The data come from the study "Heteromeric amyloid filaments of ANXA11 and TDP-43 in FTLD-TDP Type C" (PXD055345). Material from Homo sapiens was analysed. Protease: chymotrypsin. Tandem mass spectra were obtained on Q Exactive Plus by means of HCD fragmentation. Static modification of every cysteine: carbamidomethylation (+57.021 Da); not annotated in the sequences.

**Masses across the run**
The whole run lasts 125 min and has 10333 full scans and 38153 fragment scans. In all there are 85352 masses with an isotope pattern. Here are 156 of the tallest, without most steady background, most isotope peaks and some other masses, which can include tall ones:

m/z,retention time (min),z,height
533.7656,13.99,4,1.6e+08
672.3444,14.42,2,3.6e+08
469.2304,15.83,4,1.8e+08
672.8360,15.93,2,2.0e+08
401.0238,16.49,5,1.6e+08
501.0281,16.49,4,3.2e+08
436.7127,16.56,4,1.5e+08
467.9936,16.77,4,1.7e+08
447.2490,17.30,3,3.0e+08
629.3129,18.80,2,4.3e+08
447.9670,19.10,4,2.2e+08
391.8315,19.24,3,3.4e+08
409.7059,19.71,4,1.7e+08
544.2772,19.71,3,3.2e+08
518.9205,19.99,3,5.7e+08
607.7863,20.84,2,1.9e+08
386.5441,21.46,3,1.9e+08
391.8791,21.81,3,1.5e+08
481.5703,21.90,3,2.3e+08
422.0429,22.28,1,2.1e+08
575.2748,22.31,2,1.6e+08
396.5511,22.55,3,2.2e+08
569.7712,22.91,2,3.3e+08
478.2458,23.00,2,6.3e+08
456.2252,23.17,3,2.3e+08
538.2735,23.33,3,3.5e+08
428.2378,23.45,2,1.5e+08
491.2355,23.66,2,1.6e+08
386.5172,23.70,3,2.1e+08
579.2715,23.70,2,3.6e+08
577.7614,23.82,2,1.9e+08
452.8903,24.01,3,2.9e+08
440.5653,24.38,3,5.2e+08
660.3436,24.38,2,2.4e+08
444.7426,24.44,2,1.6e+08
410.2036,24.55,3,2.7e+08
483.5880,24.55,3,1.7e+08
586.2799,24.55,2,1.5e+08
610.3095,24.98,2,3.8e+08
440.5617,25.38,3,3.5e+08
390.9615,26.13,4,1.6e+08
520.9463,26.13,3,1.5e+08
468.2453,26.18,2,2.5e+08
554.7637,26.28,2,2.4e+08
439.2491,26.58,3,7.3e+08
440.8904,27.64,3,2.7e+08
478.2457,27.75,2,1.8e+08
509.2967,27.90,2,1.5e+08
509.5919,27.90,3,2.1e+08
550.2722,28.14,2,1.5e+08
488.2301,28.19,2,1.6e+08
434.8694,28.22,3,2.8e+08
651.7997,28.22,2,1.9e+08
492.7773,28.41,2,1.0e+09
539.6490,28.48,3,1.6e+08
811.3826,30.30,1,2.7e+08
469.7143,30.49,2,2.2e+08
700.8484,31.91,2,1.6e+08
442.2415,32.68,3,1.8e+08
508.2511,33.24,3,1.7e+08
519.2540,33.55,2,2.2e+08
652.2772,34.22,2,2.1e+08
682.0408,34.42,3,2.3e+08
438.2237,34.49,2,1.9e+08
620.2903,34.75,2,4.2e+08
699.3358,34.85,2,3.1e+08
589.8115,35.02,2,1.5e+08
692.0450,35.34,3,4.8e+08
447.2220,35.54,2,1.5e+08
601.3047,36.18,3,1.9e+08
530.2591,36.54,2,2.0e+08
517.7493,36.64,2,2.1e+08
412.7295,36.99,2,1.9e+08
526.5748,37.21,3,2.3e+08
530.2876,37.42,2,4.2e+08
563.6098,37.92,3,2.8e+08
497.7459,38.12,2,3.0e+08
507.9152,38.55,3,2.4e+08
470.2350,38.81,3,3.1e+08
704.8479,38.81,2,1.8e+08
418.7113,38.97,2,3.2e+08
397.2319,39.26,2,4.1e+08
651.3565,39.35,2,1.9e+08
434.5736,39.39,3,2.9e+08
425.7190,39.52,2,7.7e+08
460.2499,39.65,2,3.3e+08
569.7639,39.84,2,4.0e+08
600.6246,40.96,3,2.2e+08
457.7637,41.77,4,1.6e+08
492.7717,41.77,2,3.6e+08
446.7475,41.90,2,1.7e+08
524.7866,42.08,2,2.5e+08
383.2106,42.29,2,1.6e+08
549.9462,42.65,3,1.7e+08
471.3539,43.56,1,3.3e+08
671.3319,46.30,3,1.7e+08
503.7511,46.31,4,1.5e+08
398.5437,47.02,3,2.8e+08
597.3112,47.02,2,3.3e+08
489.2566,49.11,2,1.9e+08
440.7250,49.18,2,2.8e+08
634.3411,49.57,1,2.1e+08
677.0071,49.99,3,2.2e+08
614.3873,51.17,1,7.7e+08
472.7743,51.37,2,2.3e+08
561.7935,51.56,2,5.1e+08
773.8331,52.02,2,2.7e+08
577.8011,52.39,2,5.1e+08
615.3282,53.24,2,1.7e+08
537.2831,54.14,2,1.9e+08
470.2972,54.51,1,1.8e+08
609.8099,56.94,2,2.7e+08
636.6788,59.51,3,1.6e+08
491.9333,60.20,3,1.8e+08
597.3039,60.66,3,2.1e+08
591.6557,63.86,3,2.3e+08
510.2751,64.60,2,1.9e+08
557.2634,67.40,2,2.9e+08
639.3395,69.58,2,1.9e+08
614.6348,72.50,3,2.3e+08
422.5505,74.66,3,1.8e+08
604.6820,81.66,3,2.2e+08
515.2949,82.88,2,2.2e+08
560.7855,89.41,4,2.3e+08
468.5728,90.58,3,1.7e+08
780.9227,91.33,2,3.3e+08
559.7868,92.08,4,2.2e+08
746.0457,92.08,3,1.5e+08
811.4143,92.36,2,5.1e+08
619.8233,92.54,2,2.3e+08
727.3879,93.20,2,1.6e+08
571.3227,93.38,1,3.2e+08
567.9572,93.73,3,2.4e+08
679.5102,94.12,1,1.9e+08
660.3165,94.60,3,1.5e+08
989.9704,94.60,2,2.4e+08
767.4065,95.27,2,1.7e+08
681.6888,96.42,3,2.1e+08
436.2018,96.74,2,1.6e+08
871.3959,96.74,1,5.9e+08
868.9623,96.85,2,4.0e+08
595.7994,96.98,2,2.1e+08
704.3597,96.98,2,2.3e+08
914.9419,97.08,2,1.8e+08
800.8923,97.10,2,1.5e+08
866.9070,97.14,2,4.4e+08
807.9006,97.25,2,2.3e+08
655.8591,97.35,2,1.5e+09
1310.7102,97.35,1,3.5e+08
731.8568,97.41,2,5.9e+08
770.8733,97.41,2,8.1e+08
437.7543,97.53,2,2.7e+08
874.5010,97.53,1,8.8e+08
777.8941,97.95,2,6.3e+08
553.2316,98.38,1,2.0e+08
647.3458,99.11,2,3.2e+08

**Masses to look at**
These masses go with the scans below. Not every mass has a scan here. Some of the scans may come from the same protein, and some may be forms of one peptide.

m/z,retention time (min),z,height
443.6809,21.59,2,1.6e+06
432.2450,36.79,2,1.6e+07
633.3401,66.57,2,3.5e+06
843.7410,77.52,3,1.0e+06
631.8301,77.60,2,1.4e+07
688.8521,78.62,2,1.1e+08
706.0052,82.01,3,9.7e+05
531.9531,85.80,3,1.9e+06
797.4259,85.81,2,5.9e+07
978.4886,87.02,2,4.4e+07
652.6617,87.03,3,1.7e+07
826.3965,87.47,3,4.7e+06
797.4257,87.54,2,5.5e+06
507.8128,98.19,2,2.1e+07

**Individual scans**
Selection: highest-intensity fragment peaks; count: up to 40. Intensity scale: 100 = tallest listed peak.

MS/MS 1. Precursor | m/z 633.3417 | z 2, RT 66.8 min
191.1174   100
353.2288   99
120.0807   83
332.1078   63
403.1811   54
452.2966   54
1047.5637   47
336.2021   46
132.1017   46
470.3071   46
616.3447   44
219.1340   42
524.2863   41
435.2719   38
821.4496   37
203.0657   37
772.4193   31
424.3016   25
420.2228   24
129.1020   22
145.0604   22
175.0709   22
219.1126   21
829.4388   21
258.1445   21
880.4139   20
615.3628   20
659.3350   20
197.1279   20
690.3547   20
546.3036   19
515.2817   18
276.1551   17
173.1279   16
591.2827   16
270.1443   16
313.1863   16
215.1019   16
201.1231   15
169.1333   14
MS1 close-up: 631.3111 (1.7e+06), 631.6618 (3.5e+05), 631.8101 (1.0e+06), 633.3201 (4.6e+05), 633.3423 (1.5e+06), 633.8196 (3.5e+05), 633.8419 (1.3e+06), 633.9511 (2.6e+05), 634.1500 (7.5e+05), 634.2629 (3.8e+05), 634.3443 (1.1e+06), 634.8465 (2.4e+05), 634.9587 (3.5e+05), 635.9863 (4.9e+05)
Proposed sequence: AFPSKTSASIGSL
Certainty: 90%
Alternatives: none in contention
Source protein: Myelin proteolipid protein (PLP1, P60201)
Peak identities:
132.10  y1
219.13  y2
276.16  y3
219.11  b2
201.12  y2-18
258.14  y3-18
191.12  a2
313.19  internal-PSK
120.08  imm(F)

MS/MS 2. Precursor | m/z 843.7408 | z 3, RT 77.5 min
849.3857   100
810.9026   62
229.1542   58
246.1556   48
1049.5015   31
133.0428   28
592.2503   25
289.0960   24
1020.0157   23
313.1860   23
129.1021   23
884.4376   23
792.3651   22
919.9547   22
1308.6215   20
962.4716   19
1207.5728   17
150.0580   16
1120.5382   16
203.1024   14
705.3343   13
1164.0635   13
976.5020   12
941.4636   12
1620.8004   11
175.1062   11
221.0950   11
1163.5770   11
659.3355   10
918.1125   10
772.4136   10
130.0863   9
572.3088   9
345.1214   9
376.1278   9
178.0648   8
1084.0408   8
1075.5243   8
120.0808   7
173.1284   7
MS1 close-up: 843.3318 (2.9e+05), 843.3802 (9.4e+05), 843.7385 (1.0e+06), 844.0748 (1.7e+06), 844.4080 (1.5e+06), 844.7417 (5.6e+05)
Proposed sequence: TTCQSIAFPSKTSASIGSLCADAR
Certainty: 99%
Alternatives: none in contention
Source protein: Myelin proteolipid protein (PLP1, P60201)
Peak identities:
246.16  y2
592.25  y5
705.33  y6
792.37  y7
849.39  y8
962.47  y9
1049.50  y10
1120.54  y11
1207.57  y12
1308.62  y13
1620.80  y16
810.90  y16^2
884.44  y17^2
919.95  y18^2
976.50  y19^2
1020.02  y20^2
1084.04  y21^2
1164.06  y22^2
203.10  b2
1075.52  y21-17^2
345.12  b3-18
175.11  a2
289.10  internal-CQ
313.19  internal-PSK
376.13  internal-CQS
120.08  imm(F)
133.04  imm(C(cam))

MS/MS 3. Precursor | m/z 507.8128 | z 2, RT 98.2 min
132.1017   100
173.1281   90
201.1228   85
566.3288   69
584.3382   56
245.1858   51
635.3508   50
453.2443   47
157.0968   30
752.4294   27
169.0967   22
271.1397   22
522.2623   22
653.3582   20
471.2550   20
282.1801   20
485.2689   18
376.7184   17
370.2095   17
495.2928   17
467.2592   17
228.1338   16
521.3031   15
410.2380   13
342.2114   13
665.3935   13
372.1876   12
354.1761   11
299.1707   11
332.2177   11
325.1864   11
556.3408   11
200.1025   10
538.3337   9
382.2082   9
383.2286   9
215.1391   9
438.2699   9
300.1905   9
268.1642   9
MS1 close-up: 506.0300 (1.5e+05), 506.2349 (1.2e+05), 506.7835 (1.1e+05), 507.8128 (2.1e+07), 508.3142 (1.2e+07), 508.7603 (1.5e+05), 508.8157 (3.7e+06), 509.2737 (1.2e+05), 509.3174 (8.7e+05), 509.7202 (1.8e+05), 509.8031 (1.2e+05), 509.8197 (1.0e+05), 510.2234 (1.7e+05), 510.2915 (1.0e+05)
Proposed sequence: VGAAATLVSLL
Certainty: 99%
Alternatives: none in contention
Source protein: Myelin proteolipid protein (PLP1, P60201)
Peak identities:
132.10  y1
245.19  y2
332.22  y3
157.10  b2
228.13  b3
299.17  b4
370.21  b5
471.26  b6
584.34  b7
453.24  b6-18
566.33  b7-18
665.39  b8-18
752.43  b9-18
342.21  a5
556.34  a7
173.13  internal-SL-28
200.10  internal-GAA
201.12  internal-SL
215.14  internal-TL
271.14  internal-GAAA
282.18  internal-LVS-18
300.19  internal-LVS

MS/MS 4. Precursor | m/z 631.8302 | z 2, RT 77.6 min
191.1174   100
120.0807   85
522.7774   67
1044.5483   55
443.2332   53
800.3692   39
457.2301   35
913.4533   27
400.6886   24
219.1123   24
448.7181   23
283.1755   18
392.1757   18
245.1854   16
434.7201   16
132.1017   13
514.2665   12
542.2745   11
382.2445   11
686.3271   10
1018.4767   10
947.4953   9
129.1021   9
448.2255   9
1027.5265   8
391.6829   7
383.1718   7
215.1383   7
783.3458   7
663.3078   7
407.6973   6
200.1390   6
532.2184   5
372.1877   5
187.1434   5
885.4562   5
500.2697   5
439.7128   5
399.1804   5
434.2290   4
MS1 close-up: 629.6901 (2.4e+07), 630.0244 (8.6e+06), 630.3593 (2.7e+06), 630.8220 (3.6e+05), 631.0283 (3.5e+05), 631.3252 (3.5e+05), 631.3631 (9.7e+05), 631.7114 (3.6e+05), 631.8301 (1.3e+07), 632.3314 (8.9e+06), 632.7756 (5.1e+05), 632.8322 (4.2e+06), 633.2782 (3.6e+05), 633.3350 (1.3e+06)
Proposed sequence: AFPGKVCGSNLL
Certainty: 90%
Alternatives: none in contention
Source protein: Myelin proteolipid protein (PLP1, P60201)
Peak identities:
132.10  y1
245.19  y2
663.31  y6
947.50  y9
1044.55  y10
522.78  y10^2
219.11  b2
1018.48  b10
1027.53  y10-17
514.27  y10-17^2
800.37  b8-17
400.69  b8-17^2
191.12  a2
283.18  internal-PGK
372.19  internal-GSNL
382.24  internal-PGKV
542.27  internal-PGKVC
120.08  imm(F)

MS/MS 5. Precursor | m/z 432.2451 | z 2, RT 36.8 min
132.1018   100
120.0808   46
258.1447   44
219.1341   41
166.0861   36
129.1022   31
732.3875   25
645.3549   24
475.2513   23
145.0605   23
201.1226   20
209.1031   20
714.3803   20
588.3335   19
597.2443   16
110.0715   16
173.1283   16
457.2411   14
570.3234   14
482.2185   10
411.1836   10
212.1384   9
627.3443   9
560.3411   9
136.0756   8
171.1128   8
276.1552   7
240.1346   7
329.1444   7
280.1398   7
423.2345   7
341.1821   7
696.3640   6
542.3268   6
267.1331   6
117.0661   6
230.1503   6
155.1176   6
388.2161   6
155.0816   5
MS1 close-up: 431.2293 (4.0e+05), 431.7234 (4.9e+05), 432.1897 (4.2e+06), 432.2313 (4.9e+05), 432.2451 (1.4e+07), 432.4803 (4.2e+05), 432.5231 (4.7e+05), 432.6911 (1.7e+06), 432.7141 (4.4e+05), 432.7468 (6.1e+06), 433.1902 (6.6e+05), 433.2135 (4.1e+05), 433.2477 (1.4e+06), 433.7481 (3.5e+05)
Compared with scan 1, the neutral mass is about 402.19 Da lighter. The peaks in common include that scan's y1, y2 and y3.
Proposed sequence: KTSASIGSL
Certainty: 99%
Alternatives: none in contention
Source protein: Myelin proteolipid protein (PLP1, P60201)
Peak identities:
132.10  y1
219.13  y2
276.16  y3
230.15  b2
388.22  b4
475.25  b5
588.33  b6
645.35  b7
732.39  b8
201.12  y2-18
258.14  y3-18
212.14  b2-18
457.24  b5-18
570.32  b6-18
627.34  b7-18
714.38  b8-18
560.34  a6
423.23  precursor-18^2
117.07  internal-GS-28
145.06  internal-GS
171.11  internal-IG

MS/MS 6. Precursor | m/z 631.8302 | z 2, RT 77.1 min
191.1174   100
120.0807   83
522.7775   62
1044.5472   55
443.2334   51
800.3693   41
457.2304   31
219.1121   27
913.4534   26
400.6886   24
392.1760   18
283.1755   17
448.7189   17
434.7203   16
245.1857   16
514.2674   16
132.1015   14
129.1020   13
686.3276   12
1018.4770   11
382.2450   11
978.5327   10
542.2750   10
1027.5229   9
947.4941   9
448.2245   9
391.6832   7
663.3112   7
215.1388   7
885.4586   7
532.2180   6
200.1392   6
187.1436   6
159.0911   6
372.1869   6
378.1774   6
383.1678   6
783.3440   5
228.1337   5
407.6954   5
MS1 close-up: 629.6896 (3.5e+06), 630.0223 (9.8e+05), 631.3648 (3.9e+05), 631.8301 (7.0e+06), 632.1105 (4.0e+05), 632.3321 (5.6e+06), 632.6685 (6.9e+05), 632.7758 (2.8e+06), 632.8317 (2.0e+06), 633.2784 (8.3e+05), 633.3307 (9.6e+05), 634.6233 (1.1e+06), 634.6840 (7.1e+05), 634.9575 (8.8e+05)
Same precursor as scan 4. The peaks in common include that scan's b2, b10, y1, y2, y6, y9, y10 and y10^2.
Proposed sequence: AFPGKVCGSNLL
Certainty: 90%
Alternatives: none in contention
Source protein: Myelin proteolipid protein (PLP1, P60201)
Peak identities:
132.10  y1
245.19  y2
663.31  y6
947.49  y9
1044.55  y10
522.78  y10^2
219.11  b2
1018.48  b10
1027.52  y10-17
514.27  y10-17^2
800.37  b8-17
400.69  b8-17^2
191.12  a2
200.14  internal-NL-28
228.13  internal-NL
283.18  internal-PGK
372.19  internal-GSNL
382.25  internal-PGKV
542.28  internal-PGKVC
120.08  imm(F)

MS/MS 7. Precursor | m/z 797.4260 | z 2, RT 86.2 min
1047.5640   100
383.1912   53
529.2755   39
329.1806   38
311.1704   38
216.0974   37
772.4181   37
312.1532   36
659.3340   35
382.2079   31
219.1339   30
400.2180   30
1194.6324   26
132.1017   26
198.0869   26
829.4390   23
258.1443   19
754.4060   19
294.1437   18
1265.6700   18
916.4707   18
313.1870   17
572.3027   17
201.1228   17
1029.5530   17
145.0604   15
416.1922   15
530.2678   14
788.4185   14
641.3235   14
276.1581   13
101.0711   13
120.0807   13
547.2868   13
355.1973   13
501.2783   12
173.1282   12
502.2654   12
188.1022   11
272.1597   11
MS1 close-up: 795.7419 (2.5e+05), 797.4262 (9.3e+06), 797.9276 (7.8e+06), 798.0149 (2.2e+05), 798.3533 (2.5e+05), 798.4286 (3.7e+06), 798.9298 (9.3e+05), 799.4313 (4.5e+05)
Compared with scan 1, this peptide measures about 328.17 Da heavier. The peaks in common include scan 1's y1, y2 and y3. Moved by the same mass: scan 1's b2 to 547.29 (b5 here).
Proposed sequence: QSIAFPSKTSASIGSL
Certainty: 99%
Alternatives: none in contention
Source protein: Myelin proteolipid protein (PLP1, P60201)
Peak identities:
132.10  y1
219.13  y2
276.16  y3
1194.63  y12
1265.67  y13
216.10  b2
329.18  b3
400.22  b4
547.29  b5
201.12  y2-18
258.14  y3-18
198.09  b2-18
311.17  b3-18
312.15  b3-17
382.21  b4-18
383.19  b4-17
529.28  b5-18
101.07  a1
188.10  a2
788.42  precursor-18^2
145.06  internal-GS
272.16  internal-SIA
313.19  internal-PSK
572.30  internal-PSKTSA
120.08  imm(F)

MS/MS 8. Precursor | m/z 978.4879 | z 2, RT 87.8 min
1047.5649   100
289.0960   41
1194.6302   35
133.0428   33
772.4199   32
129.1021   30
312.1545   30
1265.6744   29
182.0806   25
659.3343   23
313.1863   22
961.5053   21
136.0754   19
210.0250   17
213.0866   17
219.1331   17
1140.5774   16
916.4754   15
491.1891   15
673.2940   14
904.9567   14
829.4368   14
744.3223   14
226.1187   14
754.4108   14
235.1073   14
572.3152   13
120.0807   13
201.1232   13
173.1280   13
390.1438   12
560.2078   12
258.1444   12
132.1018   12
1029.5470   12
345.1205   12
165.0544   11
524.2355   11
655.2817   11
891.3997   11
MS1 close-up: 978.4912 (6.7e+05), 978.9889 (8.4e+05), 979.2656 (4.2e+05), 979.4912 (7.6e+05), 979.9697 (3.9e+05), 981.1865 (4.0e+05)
Against scan 7, this peptide measures about 362.12 Da heavier. The peaks in common include that scan's y1, y2, y12 and y13.
Proposed sequence: TTCQSIAFPSKTSASIGSL
Certainty: 90%
Alternatives: none in contention
Source protein: Myelin proteolipid protein (PLP1, P60201)
Peak identities:
132.10  y1
219.13  y2
1047.56  y11
1194.63  y12
1265.67  y13
491.19  b4
201.12  y2-18
258.14  y3-18
1029.55  y11-18
345.12  b3-18
560.21  b5-18
673.29  b6-18
744.32  b7-18
891.40  b8-18
313.19  internal-PSK
390.14  internal-TCQ
120.08  imm(F)
133.04  imm(C(cam))

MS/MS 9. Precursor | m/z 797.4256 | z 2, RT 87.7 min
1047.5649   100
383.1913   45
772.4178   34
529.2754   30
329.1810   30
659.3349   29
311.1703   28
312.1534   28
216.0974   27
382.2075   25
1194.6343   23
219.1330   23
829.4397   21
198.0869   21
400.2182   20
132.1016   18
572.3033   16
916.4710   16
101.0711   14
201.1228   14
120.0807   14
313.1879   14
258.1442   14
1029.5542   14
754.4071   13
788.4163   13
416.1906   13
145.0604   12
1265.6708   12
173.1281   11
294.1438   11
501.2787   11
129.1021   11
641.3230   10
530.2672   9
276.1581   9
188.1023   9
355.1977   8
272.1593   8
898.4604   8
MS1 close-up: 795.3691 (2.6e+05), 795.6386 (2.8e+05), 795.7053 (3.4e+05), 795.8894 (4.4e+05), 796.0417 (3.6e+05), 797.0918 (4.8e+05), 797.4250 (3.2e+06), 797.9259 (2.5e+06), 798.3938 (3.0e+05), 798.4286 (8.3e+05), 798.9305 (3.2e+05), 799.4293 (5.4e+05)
The same precursor as scan 7. The peaks in common include scan 7's b2, b3, b4, y1, y2, y3, y12 and y13.
Proposed sequence: QSIAFPSKTSASIGSL
Certainty: 90%
Alternatives: none in contention
Source protein: Myelin proteolipid protein (PLP1, P60201)
Peak identities:
132.10  y1
219.13  y2
276.16  y3
1194.63  y12
1265.67  y13
216.10  b2
329.18  b3
400.22  b4
201.12  y2-18
258.14  y3-18
198.09  b2-18
311.17  b3-18
312.15  b3-17
382.21  b4-18
383.19  b4-17
529.28  b5-18
101.07  a1
188.10  a2
788.42  precursor-18^2
145.06  internal-GS
272.16  internal-SIA
313.19  internal-PSK
572.30  internal-PSKTSA
120.08  imm(F)

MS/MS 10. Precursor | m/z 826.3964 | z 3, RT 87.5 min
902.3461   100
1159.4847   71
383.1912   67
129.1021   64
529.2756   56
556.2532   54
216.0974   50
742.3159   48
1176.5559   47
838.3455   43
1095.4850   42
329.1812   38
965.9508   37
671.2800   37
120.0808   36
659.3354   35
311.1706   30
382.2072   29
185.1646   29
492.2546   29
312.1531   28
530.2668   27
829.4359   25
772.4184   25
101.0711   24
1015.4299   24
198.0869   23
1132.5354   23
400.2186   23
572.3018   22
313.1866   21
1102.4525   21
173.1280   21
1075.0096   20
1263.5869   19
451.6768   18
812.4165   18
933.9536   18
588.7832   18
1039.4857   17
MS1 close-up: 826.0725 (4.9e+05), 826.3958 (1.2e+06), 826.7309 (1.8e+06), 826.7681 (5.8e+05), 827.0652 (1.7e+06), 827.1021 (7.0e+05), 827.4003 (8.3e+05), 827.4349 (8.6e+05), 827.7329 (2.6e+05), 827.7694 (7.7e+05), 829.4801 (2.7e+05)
Relative to scan 7, the neutral mass is about 883.33 Da heavier. The peaks in common include scan 7's b2, b3 and b4. Shifted by that mass: scan 7's y1 to 1015.43 (y8 here), y2 to 1102.45 (y9 here), y3 to 1159.48 (y10 here).
Proposed sequence: QSIAFPSKTSASIGSLCADARM(ox)Y
Certainty: 99%
Alternatives: none in contention
Source protein: Myelin proteolipid protein (PLP1, P60201)
Peak identities:
556.25  y4
671.28  y5
742.32  y6
902.35  y7
451.68  y7^2
1015.43  y8
1102.45  y9
1159.48  y10
965.95  y18^2
1039.49  y19^2
1075.01  y20^2
216.10  b2
329.18  b3
400.22  b4
492.25  y4-64
838.35  y7-64
1095.49  y10-64
933.95  y18-64^2
198.09  b2-18
311.17  b3-18
312.15  b3-17
382.21  b4-18
383.19  b4-17
529.28  b5-18
101.07  a1
313.19  internal-PSK
572.30  internal-PSKTSA
120.08  imm(F)

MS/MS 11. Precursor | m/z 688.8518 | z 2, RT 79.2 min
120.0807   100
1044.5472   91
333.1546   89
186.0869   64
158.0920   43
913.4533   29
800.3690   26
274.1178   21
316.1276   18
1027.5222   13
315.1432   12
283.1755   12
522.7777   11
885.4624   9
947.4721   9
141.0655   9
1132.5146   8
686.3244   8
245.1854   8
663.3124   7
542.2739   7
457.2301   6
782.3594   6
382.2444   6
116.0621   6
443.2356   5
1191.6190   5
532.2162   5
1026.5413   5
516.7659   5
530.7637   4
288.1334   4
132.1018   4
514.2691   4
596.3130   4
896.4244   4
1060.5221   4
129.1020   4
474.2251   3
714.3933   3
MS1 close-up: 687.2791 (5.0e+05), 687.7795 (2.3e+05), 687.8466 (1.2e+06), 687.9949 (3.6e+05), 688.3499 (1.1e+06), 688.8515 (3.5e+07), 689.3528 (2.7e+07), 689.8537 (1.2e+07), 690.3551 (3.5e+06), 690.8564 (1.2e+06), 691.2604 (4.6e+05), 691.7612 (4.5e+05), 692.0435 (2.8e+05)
Relative to scan 4, the neutral mass is about 114.04 Da heavier. The peaks in common include that scan's y1, y2, y6, y10 and y10^2. Moved by the same mass: that scan's b2 to 333.15 (b3 here), b10 to 1132.51 (b11 here).
Proposed sequence: NAFPGKVCGSNLL
Certainty: 90%
Alternatives: none in contention
Source protein: Myelin proteolipid protein (PLP1, P60201)
Peak identities:
132.10  y1
245.19  y2
663.31  y6
1044.55  y10
522.78  y10^2
1191.62  y11
596.31  y11^2
186.09  b2
333.15  b3
714.39  b7
1132.51  b11
1026.54  y10-18
1027.52  y10-17
514.27  y10-17^2
315.14  b3-18
316.13  b3-17
158.09  a2
283.18  internal-PGK
382.24  internal-PGKV
542.27  internal-PGKVC
120.08  imm(F)

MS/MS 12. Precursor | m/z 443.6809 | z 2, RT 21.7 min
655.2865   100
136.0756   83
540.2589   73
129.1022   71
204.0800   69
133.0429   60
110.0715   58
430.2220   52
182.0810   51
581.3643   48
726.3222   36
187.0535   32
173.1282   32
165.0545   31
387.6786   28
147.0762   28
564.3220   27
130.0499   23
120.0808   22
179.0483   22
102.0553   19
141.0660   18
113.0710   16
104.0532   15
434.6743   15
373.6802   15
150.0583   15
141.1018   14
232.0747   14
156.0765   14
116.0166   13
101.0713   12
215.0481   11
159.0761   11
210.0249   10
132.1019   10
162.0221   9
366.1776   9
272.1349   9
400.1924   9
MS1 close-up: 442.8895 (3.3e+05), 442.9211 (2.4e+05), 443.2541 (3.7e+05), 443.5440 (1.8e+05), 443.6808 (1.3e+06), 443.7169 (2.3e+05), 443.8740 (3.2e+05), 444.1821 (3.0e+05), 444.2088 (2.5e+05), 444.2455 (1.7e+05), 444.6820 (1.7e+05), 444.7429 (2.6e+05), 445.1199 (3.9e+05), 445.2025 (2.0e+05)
Proposed sequence: CADARMY
Certainty: 99%
Alternatives: none in contention
Source protein: Myelin proteolipid protein (PLP1, P60201)
Peak identities:
182.08  y1
540.26  y4
655.29  y5
726.32  y6
232.07  b2
133.04  a1
204.08  a2
434.67  precursor-18^2
104.05  imm(M)
136.08  imm(Y)

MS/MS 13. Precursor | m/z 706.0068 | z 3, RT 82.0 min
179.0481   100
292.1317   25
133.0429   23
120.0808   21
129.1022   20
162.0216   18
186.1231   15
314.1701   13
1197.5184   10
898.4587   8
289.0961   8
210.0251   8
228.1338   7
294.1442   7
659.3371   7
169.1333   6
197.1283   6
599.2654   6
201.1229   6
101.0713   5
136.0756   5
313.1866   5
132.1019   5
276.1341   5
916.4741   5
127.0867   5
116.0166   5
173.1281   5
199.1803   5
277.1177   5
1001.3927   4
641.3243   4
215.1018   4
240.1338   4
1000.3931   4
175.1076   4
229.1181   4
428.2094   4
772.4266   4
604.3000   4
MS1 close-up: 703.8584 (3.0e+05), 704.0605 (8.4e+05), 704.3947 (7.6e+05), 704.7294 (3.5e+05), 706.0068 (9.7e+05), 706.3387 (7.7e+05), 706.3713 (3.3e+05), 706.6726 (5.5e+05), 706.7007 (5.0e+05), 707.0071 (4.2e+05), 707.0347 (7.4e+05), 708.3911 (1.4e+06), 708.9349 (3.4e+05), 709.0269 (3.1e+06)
Against scan 2, this peptide measures about 413.20 Da lighter. Moved by the same mass, divided by the ion's charge: that scan's y5 to 179.05 (y1 here), y6 to 292.13 (y2 here), y16^2 to 604.30 (y12^2 here).
Proposed sequence: TTCQSIAFPSKTSASIGSLC
Certainty: 60%
Alternatives: none in contention
Source protein: Myelin proteolipid protein (PLP1, P60201), if the peptide is right
Peak identities:
179.05  y1
292.13  y2
604.30  y12^2
175.11  a2
313.19  internal-PSK
101.07  imm(Q)
120.08  imm(F)
133.04  imm(C(cam))

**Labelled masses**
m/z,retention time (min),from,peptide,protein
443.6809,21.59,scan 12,CADARMY,PLP1
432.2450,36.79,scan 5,KTSASIGSL,PLP1
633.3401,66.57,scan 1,AFPSKTSASIGSL,PLP1
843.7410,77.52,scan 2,TTCQSIAFPSKTSASIGSLCADAR,PLP1
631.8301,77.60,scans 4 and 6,AFPGKVCGSNLL,PLP1
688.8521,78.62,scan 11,NAFPGKVCGSNLL,PLP1
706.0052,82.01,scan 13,TTCQSIAFPSKTSASIGSLC (uncertain),"PLP1, if the peptide is right"
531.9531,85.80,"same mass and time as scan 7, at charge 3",QSIAFPSKTSASIGSL,PLP1
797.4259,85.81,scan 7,QSIAFPSKTSASIGSL,PLP1
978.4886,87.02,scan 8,TTCQSIAFPSKTSASIGSL,PLP1
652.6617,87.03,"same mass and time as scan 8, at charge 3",TTCQSIAFPSKTSASIGSL,PLP1
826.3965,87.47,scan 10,QSIAFPSKTSASIGSLCADARM(ox)Y,PLP1
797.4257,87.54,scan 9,QSIAFPSKTSASIGSL,PLP1
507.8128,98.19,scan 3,VGAAATLVSLL,PLP1

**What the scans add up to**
- Scans 1, 2, 3, 4, 5, 6, 7, 8, 9, 10, 11 and 12: 10 peptides of Myelin proteolipid protein (PLP1, P60201). These scans cover residues 182-207, 213-225 and 245-255 of its 277 residues. Scan 13 may belong here too.